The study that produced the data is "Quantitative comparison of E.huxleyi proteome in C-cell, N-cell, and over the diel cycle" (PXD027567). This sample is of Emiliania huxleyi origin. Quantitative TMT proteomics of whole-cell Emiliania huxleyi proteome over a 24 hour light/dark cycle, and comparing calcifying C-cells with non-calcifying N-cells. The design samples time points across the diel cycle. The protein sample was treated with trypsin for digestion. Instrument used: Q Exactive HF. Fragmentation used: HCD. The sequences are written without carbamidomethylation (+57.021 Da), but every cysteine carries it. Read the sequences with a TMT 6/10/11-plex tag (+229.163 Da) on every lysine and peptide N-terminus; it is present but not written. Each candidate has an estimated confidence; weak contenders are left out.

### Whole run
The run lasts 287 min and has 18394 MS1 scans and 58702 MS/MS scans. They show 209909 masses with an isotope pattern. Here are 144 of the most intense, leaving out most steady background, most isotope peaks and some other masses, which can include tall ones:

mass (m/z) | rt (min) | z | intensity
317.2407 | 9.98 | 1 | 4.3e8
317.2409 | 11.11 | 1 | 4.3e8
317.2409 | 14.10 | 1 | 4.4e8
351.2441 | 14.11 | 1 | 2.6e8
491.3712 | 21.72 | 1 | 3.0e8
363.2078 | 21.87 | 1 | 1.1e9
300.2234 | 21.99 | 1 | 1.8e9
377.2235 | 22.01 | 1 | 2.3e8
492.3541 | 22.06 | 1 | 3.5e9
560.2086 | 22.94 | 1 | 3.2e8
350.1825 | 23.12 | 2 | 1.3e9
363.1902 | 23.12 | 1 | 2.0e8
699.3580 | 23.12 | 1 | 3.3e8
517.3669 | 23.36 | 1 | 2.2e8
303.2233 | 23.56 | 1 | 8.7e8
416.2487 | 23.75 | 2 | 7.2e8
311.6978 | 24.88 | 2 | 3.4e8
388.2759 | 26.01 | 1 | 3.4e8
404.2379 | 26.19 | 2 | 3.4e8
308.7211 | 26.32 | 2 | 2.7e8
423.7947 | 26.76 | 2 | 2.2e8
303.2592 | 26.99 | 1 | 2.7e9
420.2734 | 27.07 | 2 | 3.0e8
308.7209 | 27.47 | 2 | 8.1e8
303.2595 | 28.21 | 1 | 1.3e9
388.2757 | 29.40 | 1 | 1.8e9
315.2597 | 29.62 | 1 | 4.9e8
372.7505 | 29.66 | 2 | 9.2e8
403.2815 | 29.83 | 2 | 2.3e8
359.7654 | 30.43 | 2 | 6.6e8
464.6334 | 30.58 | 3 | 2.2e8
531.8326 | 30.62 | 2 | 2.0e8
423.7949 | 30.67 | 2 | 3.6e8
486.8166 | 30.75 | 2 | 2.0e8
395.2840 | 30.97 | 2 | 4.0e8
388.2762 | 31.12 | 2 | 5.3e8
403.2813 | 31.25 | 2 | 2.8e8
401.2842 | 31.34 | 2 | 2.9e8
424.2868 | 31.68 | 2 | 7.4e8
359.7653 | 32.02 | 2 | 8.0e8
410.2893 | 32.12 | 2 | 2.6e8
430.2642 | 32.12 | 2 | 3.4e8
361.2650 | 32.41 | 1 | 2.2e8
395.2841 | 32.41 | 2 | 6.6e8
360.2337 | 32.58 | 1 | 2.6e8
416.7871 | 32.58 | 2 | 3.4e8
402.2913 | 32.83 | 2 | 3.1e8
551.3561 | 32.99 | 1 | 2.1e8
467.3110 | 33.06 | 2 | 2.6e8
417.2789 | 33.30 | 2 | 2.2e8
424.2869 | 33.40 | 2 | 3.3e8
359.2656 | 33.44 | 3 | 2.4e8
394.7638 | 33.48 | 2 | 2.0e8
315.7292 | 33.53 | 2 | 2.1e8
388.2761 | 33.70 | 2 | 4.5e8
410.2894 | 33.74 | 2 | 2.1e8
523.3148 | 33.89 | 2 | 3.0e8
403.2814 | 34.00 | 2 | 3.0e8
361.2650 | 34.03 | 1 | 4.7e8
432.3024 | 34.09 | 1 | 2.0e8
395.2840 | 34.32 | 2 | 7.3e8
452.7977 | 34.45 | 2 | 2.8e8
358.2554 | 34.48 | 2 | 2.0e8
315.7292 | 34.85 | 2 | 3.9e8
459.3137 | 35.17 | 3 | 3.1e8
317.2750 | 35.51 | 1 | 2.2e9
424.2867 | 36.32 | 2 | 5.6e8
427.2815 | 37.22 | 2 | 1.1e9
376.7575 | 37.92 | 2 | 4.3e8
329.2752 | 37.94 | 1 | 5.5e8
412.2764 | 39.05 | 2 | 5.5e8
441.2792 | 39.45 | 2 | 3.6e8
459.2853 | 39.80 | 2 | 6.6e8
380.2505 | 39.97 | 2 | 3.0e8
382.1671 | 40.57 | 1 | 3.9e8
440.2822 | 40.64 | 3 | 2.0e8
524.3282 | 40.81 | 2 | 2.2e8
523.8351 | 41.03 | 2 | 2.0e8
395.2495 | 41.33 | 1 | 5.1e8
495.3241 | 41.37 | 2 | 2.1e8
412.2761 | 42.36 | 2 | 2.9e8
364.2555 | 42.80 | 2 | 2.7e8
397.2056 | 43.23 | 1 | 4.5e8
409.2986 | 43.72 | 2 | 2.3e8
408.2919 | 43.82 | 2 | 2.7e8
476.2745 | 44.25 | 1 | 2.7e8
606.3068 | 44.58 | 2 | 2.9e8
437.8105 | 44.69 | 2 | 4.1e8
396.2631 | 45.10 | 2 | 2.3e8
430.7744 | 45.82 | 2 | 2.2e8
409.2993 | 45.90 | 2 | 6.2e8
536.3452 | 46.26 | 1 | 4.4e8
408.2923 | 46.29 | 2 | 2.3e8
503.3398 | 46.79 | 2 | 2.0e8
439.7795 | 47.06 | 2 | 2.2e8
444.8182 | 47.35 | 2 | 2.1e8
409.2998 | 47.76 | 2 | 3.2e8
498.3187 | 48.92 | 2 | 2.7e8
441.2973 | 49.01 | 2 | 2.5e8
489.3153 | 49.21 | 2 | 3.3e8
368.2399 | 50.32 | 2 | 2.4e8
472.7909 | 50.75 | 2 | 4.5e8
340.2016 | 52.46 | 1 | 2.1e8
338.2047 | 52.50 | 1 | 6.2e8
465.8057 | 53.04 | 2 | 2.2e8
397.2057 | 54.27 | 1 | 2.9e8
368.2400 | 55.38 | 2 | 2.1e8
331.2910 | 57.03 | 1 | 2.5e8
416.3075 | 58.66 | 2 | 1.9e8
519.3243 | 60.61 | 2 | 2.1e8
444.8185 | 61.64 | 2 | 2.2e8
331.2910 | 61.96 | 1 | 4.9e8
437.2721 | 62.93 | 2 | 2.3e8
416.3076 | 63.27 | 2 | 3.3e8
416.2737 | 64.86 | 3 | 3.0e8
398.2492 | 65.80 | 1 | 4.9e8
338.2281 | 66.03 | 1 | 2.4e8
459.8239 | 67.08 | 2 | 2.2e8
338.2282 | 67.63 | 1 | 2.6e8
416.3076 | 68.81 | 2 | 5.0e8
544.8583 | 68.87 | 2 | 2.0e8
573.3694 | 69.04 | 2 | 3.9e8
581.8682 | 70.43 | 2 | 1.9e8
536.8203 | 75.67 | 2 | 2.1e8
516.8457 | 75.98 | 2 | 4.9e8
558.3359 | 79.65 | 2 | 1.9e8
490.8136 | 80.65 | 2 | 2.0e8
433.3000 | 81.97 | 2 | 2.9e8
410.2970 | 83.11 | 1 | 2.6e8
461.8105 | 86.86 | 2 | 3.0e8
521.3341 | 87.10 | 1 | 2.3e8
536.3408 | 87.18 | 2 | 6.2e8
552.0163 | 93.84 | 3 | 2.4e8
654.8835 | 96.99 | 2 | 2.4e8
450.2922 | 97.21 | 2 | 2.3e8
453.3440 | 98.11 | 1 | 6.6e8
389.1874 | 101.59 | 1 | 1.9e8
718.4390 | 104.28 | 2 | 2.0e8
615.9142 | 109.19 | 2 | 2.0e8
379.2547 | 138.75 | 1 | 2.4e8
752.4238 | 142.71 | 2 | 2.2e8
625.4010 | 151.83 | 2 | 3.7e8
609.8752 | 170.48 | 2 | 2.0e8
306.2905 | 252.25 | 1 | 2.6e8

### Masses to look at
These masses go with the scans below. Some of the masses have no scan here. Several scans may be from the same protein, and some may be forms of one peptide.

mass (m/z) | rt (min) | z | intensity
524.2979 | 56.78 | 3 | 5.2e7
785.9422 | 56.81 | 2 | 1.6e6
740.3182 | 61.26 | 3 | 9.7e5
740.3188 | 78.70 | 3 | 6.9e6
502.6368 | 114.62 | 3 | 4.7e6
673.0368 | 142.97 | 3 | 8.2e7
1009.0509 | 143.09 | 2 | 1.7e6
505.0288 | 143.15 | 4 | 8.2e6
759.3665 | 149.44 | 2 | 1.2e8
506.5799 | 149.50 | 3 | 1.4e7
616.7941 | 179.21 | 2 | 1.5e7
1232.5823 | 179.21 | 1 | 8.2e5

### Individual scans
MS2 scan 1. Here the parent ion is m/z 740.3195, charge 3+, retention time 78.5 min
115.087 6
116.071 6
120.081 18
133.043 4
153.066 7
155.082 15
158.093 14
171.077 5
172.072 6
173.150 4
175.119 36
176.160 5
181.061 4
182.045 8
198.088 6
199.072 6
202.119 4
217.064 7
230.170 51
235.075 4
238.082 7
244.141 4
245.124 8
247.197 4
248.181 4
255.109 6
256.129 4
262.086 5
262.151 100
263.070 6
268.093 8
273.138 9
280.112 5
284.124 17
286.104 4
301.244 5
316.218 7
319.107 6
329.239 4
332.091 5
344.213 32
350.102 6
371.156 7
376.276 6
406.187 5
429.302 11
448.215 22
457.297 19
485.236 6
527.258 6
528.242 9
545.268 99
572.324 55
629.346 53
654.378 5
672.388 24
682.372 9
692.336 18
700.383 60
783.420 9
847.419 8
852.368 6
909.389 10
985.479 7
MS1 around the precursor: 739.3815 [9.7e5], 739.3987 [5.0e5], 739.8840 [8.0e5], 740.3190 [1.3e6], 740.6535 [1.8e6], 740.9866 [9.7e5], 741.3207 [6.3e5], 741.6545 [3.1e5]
Proposed peptides:
1. NLDGAM(ox)SDM(ox)NGCFPGESR (confident, 99%)
Protein: Uncharacterized protein (EMIHUDRAFT_470138, R1CA24)
What each peak is: {"y1": 175.12, "y2": 262.15, "y4": 448.22, "y5": 545.27, "y5(2+)": 273.14, "y6": 692.34, "y7": 852.37, "y8": 909.39, "b1": 344.21, "b2": 457.30, "b3": 572.32, "b4": 629.35, "b5": 700.38, "b6": 847.42, "y1-NH3": 158.09, "y2-H2O": 244.14, "y2-NH3": 245.12, "y5-H2O": 527.26, "y5-NH3": 528.24, "b5-H2O": 682.37, "b6-CH4SO": 783.42, "b8-CH4SO": 985.48, "a1": 316.22, "a2": 429.30, "a5": 672.39, "internal PG": 155.08, "internal NG": 172.07, "internal M(ox)S-H2O": 217.06, "internal M(ox)S": 235.08, "internal M(ox)N": 262.09, "internal DM(ox)": 263.07, "internal PGE": 284.12, "internal M(ox)NG": 319.11, "internal M(ox)SD-H2O": 332.09, "internal M(ox)SD": 350.10, "internal PGES": 371.16, "F immonium": 120.08, "C(cam) immonium": 133.04, "intact tag": 230.17}

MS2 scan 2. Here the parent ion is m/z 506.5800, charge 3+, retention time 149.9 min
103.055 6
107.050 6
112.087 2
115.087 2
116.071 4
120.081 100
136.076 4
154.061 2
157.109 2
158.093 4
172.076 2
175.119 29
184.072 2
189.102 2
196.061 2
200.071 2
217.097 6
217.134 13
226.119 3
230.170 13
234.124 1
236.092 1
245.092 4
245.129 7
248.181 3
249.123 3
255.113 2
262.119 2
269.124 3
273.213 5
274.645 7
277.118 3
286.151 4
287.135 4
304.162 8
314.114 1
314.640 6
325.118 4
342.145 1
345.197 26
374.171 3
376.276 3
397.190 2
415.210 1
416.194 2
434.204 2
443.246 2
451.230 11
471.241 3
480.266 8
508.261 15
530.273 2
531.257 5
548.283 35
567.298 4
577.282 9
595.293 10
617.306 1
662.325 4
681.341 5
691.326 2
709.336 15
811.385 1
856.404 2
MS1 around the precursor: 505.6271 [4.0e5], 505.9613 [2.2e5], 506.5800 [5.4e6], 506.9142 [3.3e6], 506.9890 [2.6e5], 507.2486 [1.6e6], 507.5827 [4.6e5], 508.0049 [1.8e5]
Proposed peptides:
1. DYSNFNPFER (confident, 99%)
Protein: Uncharacterized protein (EMIHUDRAFT_470138, R1CA24)
What each peak is: {"y1": 175.12, "y2": 304.16, "y3": 451.23, "y3(2+)": 226.12, "y4": 548.28, "y4(2+)": 274.65, "y5": 662.33, "b1": 345.20, "b2": 508.26, "b3": 595.29, "b4": 709.34, "b5": 856.40, "y1-H2O": 157.11, "y1-NH3": 158.09, "y2-H2O": 286.15, "y2-NH3": 287.14, "y3-NH3": 434.20, "y4-H2O": 530.27, "y4-NH3": 531.26, "b3-H2O": 577.28, "b4-H2O": 691.33, "a2": 480.27, "a3": 567.30, "a4": 681.34, "internal PF-CO": 217.13, "internal NF-CO": 234.12, "internal PF": 245.13, "internal FE-CO": 249.12, "internal NF": 262.12, "internal FE": 277.12, "internal PFE": 374.17, "R-NH3 immonium": 112.09, "F immonium": 120.08, "Y immonium": 136.08, "intact tag": 230.17}

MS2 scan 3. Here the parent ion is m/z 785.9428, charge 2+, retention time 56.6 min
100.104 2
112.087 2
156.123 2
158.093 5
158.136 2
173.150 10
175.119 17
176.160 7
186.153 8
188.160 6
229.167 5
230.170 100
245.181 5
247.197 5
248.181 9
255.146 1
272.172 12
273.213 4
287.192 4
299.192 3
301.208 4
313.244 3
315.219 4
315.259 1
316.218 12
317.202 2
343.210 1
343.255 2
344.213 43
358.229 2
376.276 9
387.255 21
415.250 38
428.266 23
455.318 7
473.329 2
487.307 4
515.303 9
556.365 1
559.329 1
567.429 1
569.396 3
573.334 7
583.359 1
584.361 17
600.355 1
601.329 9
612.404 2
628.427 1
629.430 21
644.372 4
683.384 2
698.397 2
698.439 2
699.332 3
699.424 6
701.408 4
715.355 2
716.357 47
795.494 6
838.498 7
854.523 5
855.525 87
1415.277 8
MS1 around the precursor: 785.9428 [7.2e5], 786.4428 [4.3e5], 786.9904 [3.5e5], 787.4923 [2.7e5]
Proposed peptides:
1. NAWDPEKPR (confident, 99%)
Protein: Uncharacterized protein (EMIHUDRAFT_470138, R1CA24)
What each peak is: {"y1": 175.12, "y2": 272.17, "y3": 629.43, "y5": 855.53, "y5(2+)": 428.27, "b1": 344.21, "b2": 415.25, "b3": 601.33, "b4": 716.36, "y1-NH3": 158.09, "y2-NH3": 255.15, "y3-NH3": 612.40, "y5-NH3": 838.50, "b4-NH3": 699.33, "a1": 316.22, "a2": 387.26, "a3": 573.33, "internal KP": 455.32, "internal EK": 487.31, "internal PEK": 584.36, "R-NH3 immonium": 112.09, "intact tag": 230.17}

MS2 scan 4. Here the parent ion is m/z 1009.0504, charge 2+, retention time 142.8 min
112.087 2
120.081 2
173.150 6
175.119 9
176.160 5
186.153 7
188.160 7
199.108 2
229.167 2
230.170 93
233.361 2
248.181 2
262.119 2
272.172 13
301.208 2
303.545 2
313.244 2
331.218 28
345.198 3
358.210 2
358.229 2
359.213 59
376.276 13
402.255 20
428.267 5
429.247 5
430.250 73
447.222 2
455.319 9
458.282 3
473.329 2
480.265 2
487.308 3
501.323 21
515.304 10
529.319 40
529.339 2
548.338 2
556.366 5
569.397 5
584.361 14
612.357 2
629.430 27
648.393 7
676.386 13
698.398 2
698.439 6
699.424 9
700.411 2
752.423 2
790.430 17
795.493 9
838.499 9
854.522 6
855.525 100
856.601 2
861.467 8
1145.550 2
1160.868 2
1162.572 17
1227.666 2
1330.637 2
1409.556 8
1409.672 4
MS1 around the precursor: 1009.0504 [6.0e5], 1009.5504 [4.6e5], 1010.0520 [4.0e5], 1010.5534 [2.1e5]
Compared with scan 3, this peptide measures about 446.22 Da heavier. Shared peaks include scan 3's y1, y2, y3 and y5. Moved by the same mass: scan 3's b1 to 790.43 (b5 here), b2 to 861.47 (b6 here), b4 to 1162.57 (b8 here).
Proposed peptides:
1. EAVFNAWDPEKPR (confident, 99%)
Protein: Uncharacterized protein (EMIHUDRAFT_470138, R1CA24)
What each peak is: {"y1": 175.12, "y2": 272.17, "y3": 629.43, "y5": 855.53, "y8": 1227.67, "b1": 359.21, "b2": 430.25, "b3": 529.32, "b4": 676.39, "b5": 790.43, "b6": 861.47, "b8": 1162.57, "y5-NH3": 838.50, "b8-NH3": 1145.55, "a1": 331.22, "a2": 402.26, "a3": 501.32, "a4": 648.39, "internal FN": 262.12, "internal KP": 455.32, "internal EK": 487.31, "internal PEK": 584.36, "R-NH3 immonium": 112.09, "F immonium": 120.08, "intact tag": 230.17}

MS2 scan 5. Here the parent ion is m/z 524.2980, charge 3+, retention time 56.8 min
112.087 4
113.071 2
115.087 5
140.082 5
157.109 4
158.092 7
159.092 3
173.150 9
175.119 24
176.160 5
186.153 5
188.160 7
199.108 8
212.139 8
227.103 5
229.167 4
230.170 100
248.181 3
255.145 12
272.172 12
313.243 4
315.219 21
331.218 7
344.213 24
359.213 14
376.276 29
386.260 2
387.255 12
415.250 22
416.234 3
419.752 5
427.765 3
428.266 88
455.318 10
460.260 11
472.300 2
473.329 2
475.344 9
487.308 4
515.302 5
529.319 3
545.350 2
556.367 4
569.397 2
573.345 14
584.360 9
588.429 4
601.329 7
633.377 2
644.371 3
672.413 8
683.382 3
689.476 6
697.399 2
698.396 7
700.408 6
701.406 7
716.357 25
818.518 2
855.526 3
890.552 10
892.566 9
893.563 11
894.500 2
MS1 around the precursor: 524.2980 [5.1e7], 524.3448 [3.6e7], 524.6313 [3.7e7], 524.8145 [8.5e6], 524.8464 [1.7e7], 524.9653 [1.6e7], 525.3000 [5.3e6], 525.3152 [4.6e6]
The same neutral mass as scan 3, in a different charge state and at about the same time. Recurring here: that scan's b1, b2, b3, b4, y1, y2, y5 and y5(2+).
Proposed peptides:
1. NAWDPEKPR (confident, 99%)
Protein: Uncharacterized protein (EMIHUDRAFT_470138, R1CA24)
What each peak is: {"y1": 175.12, "y2": 272.17, "y3(2+)": 315.22, "y5": 855.53, "y5(2+)": 428.27, "b1": 344.21, "b2": 415.25, "b3": 601.33, "b4": 716.36, "y1-H2O": 157.11, "y1-NH3": 158.09, "y2-NH3": 255.15, "y5-NH3(2+)": 419.75, "a2": 387.26, "internal PE-CO": 199.11, "internal PE": 227.10, "internal KP": 455.32, "internal EK": 487.31, "internal PEK": 584.36, "R-NH3 immonium": 112.09, "W immonium": 159.09, "intact tag": 230.17}

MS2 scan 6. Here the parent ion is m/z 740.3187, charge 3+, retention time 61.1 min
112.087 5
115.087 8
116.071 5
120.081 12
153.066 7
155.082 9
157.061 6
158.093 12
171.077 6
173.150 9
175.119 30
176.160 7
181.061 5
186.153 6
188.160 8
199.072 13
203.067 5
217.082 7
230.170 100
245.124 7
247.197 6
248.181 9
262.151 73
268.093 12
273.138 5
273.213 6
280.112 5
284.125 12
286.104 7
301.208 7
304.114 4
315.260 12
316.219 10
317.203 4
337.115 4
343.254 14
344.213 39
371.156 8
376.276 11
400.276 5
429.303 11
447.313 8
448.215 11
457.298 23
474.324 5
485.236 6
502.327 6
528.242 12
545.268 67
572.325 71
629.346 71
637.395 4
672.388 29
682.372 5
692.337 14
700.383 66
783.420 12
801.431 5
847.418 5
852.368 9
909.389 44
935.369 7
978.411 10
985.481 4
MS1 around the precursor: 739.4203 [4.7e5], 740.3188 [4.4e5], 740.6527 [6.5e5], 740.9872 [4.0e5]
Same precursor as scan 1, but 17 min earlier. Recurring here: scan 1's y1, y2, y4, y5, y5(2+), y6, y7 and y8.
Proposed peptides:
1. NLDGAM(ox)SDM(ox)NGCFPGESR (confident, 99%)
Protein: Uncharacterized protein (EMIHUDRAFT_470138, R1CA24)
What each peak is: {"y1": 175.12, "y2": 262.15, "y4": 448.22, "y5": 545.27, "y5(2+)": 273.14, "y6": 692.34, "y7": 852.37, "y8": 909.39, "b1": 344.21, "b2": 457.30, "b3": 572.33, "b4": 629.35, "b5": 700.38, "b6": 847.42, "y1-NH3": 158.09, "y2-NH3": 245.12, "y5-NH3": 528.24, "b5-H2O": 682.37, "b6-CH4SO": 783.42, "b8-CH4SO": 985.48, "a1": 316.22, "a2": 429.30, "a5": 672.39, "internal PG": 155.08, "internal ES-H2O": 199.07, "internal SD": 203.07, "internal ES": 217.08, "internal PGE": 284.13, "internal PGES": 371.16, "R-NH3 immonium": 112.09, "F immonium": 120.08, "intact tag": 230.17}

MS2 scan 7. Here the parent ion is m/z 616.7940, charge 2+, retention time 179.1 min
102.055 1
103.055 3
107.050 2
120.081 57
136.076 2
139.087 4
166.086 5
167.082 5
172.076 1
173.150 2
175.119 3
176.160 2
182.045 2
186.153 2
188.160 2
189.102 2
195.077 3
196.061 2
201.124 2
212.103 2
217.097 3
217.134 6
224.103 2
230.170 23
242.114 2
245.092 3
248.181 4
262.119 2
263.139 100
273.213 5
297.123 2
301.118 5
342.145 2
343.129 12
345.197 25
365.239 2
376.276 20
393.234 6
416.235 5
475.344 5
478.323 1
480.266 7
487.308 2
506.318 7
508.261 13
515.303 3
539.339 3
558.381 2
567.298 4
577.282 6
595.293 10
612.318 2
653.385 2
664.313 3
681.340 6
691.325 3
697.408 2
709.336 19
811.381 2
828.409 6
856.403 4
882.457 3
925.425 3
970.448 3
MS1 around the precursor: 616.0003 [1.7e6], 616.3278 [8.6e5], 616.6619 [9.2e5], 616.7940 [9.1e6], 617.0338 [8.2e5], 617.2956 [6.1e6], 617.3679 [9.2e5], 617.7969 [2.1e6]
Relative to scan 2, this peptide measures about 285.14 Da lighter. The peaks in common include that scan's b1, b2, b3, b4 and b5. Shifted by that mass: scan 2's y3 to 166.09 (y1 here), y4 to 263.14 (y2 here).
Proposed peptides:
1. DYSNFNPF (confident, 99%)
Protein: Uncharacterized protein (EMIHUDRAFT_470138, R1CA24)
What each peak is: {"y1": 166.09, "y2": 263.14, "b1": 345.20, "b2": 508.26, "b3": 595.29, "b4": 709.34, "b5": 856.40, "b6": 970.45, "b3-H2O": 577.28, "b4-H2O": 691.33, "a2": 480.27, "a3": 567.30, "a4": 681.34, "a5": 828.41, "internal NP": 212.10, "internal NF": 262.12, "F immonium": 120.08, "Y immonium": 136.08, "intact tag": 230.17}

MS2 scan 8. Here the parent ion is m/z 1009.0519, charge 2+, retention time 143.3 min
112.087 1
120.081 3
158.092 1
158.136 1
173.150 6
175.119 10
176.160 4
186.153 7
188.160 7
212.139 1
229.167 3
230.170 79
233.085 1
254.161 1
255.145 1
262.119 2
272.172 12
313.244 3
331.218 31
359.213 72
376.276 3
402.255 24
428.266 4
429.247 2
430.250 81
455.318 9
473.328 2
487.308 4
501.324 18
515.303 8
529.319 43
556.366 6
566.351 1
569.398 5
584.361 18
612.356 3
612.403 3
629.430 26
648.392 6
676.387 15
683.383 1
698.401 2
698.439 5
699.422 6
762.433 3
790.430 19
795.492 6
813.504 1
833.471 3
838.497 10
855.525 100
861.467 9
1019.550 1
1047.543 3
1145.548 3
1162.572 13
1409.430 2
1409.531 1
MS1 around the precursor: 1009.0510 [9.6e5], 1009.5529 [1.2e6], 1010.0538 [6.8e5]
The same precursor as scan 4. Shared peaks include that scan's b4, b5, b6, b8, y1, y2, y3 and y5.
Proposed peptides:
1. EAVFNAWDPEKPR (confident, 99%)
Protein: Uncharacterized protein (EMIHUDRAFT_470138, R1CA24)
What each peak is: {"y1": 175.12, "y2": 272.17, "y3": 629.43, "y5": 855.53, "b1": 359.21, "b2": 430.25, "b3": 529.32, "b4": 676.39, "b5": 790.43, "b6": 861.47, "b7": 1047.54, "b8": 1162.57, "y1-NH3": 158.09, "y2-H2O": 254.16, "y2-NH3": 255.15, "y3-NH3": 612.40, "y5-NH3": 838.50, "b8-NH3": 1145.55, "a1": 331.22, "a2": 402.26, "a3": 501.32, "a4": 648.39, "a5": 762.43, "a6": 833.47, "a7": 1019.55, "internal FN": 262.12, "internal KP": 455.32, "internal EK": 487.31, "internal PEK-H2O": 566.35, "internal PEK": 584.36, "R-NH3 immonium": 112.09, "F immonium": 120.08, "intact tag": 230.17}

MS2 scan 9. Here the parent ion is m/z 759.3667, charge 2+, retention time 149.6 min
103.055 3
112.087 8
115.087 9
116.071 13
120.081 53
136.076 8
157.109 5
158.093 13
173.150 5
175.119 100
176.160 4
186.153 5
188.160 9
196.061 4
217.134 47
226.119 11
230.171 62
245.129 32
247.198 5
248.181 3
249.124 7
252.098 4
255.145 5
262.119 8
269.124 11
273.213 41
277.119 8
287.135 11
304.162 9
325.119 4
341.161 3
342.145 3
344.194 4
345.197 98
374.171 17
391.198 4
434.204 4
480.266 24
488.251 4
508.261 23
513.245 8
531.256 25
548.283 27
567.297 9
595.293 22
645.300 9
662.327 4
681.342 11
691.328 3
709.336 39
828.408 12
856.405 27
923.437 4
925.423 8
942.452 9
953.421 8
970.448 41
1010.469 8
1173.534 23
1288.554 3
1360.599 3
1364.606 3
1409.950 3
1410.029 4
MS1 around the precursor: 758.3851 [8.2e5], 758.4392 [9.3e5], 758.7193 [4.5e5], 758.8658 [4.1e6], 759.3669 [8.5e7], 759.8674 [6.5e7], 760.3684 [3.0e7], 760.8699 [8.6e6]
The same neutral mass as scan 2, at another charge and at about the same time. Shared peaks include that scan's b2, b3, b4, b5, y1, y2, y4 and y5.
Proposed peptides:
1. DYSNFNPFER (confident, 99%)
Protein: Uncharacterized protein (EMIHUDRAFT_470138, R1CA24)
What each peak is: {"y1": 175.12, "y2": 304.16, "y4": 548.28, "y5": 662.33, "y7": 923.44, "y8": 1010.47, "y9": 1173.53, "b1": 345.20, "b2": 508.26, "b3": 595.29, "b4": 709.34, "b5": 856.41, "b6": 970.45, "y1-H2O": 157.11, "y1-NH3": 158.09, "y2-NH3": 287.14, "y3-NH3": 434.20, "y4-NH3": 531.26, "y5-NH3": 645.30, "b4-H2O": 691.33, "b6-NH3": 953.42, "a2": 480.27, "a3": 567.30, "a4": 681.34, "a5": 828.41, "a6": 942.45, "internal PF-CO": 217.13, "internal PF": 245.13, "internal FE-CO": 249.12, "internal NF": 262.12, "internal FE": 277.12, "internal PFE": 374.17, "R-NH3 immonium": 112.09, "F immonium": 120.08, "Y immonium": 136.08, "intact tag": 230.17}

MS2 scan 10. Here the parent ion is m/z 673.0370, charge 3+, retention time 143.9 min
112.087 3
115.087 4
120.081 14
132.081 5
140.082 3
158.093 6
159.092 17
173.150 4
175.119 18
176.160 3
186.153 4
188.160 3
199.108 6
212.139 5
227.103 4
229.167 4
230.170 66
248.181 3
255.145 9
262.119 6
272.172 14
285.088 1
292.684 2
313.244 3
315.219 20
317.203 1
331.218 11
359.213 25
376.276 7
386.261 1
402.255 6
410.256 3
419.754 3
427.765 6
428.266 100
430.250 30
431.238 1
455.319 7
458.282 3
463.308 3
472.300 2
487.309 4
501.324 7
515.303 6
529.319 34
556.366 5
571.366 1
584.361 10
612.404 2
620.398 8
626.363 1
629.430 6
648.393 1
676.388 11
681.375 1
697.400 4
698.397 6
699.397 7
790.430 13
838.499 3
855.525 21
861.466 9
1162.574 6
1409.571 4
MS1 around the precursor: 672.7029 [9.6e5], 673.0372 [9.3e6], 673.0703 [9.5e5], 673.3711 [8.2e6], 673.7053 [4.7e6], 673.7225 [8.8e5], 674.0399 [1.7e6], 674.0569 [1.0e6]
The same neutral mass as scan 8, in a different charge state. Shared peaks include that scan's b4, b5, b6, b8, y1, y2, y3 and y5.
Proposed peptides:
1. EAVFNAWDPEKPR (confident, 99%)
Protein: Uncharacterized protein (EMIHUDRAFT_470138, R1CA24)
What each peak is: {"y1": 175.12, "y2": 272.17, "y3": 629.43, "y3(2+)": 315.22, "y5": 855.53, "y5(2+)": 428.27, "b1": 359.21, "b2": 430.25, "b3": 529.32, "b4": 676.39, "b5": 790.43, "b6": 861.47, "b8": 1162.57, "y1-NH3": 158.09, "y2-NH3": 255.15, "y3-NH3": 612.40, "y5-NH3": 838.50, "y5-NH3(2+)": 419.75, "a1": 331.22, "a2": 402.26, "a3": 501.32, "a4": 648.39, "internal PE-CO": 199.11, "internal PE": 227.10, "internal FN": 262.12, "internal KP": 455.32, "internal EK": 487.31, "internal PEK": 584.36, "R-NH3 immonium": 112.09, "F immonium": 120.08, "W immonium": 159.09, "intact tag": 230.17}

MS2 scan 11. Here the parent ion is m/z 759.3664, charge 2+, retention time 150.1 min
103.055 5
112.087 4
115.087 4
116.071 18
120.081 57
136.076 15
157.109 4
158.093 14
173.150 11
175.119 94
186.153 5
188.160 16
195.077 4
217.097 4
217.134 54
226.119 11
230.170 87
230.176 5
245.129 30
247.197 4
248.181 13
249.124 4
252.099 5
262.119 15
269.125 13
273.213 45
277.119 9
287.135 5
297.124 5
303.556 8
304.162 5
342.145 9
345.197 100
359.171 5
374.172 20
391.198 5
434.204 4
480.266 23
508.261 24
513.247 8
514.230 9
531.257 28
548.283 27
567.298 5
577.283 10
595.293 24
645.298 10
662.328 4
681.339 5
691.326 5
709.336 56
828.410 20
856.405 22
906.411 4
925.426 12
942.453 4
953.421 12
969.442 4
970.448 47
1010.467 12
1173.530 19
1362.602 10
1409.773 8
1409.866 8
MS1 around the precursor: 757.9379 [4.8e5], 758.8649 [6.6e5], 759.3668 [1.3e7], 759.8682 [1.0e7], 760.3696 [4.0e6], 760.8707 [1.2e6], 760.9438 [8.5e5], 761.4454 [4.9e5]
The same neutral mass as scan 2, in a different charge state and at about the same time. The peaks in common include scan 2's b2, b3, b4, b5, y1, y2, y4 and y5.
Proposed peptides:
1. DYSNFNPFER (confident, 99%)
Protein: Uncharacterized protein (EMIHUDRAFT_470138, R1CA24)
What each peak is: {"y1": 175.12, "y2": 304.16, "y4": 548.28, "y5": 662.33, "y8": 1010.47, "y9": 1173.53, "b1": 345.20, "b2": 508.26, "b3": 595.29, "b4": 709.34, "b5": 856.41, "b6": 970.45, "y1-H2O": 157.11, "y1-NH3": 158.09, "y2-NH3": 287.14, "y3-NH3": 434.20, "y4-NH3": 531.26, "y5-NH3": 645.30, "y7-NH3": 906.41, "b3-H2O": 577.28, "b4-H2O": 691.33, "b6-NH3": 953.42, "a2": 480.27, "a3": 567.30, "a4": 681.34, "a5": 828.41, "a6": 942.45, "internal PF-CO": 217.13, "internal PF": 245.13, "internal FE-CO": 249.12, "internal NF": 262.12, "internal FE": 277.12, "internal FNP": 359.17, "internal PFE": 374.17, "R-NH3 immonium": 112.09, "F immonium": 120.08, "Y immonium": 136.08, "intact tag": 230.17}

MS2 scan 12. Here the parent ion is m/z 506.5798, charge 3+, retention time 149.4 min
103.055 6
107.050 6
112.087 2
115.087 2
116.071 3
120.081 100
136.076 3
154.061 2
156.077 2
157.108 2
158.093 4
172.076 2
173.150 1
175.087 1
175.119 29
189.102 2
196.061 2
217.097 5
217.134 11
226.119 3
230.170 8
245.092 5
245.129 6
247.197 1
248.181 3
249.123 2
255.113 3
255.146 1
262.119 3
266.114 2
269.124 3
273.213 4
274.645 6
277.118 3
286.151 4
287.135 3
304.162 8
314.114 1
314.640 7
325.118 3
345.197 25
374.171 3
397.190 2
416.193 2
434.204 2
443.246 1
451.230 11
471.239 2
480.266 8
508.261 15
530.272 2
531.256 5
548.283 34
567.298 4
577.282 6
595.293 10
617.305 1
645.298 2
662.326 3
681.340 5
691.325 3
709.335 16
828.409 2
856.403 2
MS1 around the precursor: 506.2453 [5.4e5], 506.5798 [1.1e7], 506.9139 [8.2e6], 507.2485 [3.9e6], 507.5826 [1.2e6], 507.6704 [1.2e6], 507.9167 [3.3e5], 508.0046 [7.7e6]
The same precursor as scan 2. Recurring here: that scan's b5, y1, y2, y3, y3(2+), y4, y4(2+) and y5.
Proposed peptides:
1. DYSNFNPFER (confident, 99%)
Protein: Uncharacterized protein (EMIHUDRAFT_470138, R1CA24)
What each peak is: {"y1": 175.12, "y2": 304.16, "y3": 451.23, "y3(2+)": 226.12, "y4": 548.28, "y4(2+)": 274.65, "y5": 662.33, "b1": 345.20, "b2": 508.26, "b3": 595.29, "b4": 709.34, "b5": 856.40, "y1-H2O": 157.11, "y1-NH3": 158.09, "y2-H2O": 286.15, "y2-NH3": 287.14, "y3-NH3": 434.20, "y4-H2O": 530.27, "y4-NH3": 531.26, "y5-NH3": 645.30, "b3-H2O": 577.28, "b4-H2O": 691.33, "a2": 480.27, "a3": 567.30, "a4": 681.34, "a5": 828.41, "internal PF-CO": 217.13, "internal PF": 245.13, "internal FE-CO": 249.12, "internal NF": 262.12, "internal FE": 277.12, "internal PFE": 374.17, "R-NH3 immonium": 112.09, "F immonium": 120.08, "Y immonium": 136.08, "intact tag": 230.17}

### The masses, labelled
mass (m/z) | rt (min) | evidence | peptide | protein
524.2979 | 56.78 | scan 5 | NAWDPEKPR | Uncharacterized protein (R1CA24)
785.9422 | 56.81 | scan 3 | NAWDPEKPR | Uncharacterized protein (R1CA24)
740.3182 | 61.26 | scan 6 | NLDGAM(ox)SDM(ox)NGCFPGESR | Uncharacterized protein (R1CA24)
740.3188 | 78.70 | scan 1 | NLDGAM(ox)SDM(ox)NGCFPGESR | Uncharacterized protein (R1CA24)
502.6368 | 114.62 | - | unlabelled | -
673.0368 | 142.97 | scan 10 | EAVFNAWDPEKPR | Uncharacterized protein (R1CA24)
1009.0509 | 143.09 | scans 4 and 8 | EAVFNAWDPEKPR | Uncharacterized protein (R1CA24)
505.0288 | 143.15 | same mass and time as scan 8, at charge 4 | EAVFNAWDPEKPR | Uncharacterized protein (R1CA24)
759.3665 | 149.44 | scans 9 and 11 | DYSNFNPFER | Uncharacterized protein (R1CA24)
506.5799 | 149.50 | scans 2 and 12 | DYSNFNPFER | Uncharacterized protein (R1CA24)
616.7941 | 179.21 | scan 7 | DYSNFNPF | Uncharacterized protein (R1CA24)
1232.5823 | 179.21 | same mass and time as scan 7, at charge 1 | DYSNFNPF | Uncharacterized protein (R1CA24)

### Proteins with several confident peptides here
- Scans 1, 2, 3, 4, 5, 6, 7, 8, 9, 10, 11 and 12: 5 peptides of Uncharacterized protein (EMIHUDRAFT_470138, R1CA24). These scans cover residues 44-84 of its 136 residues.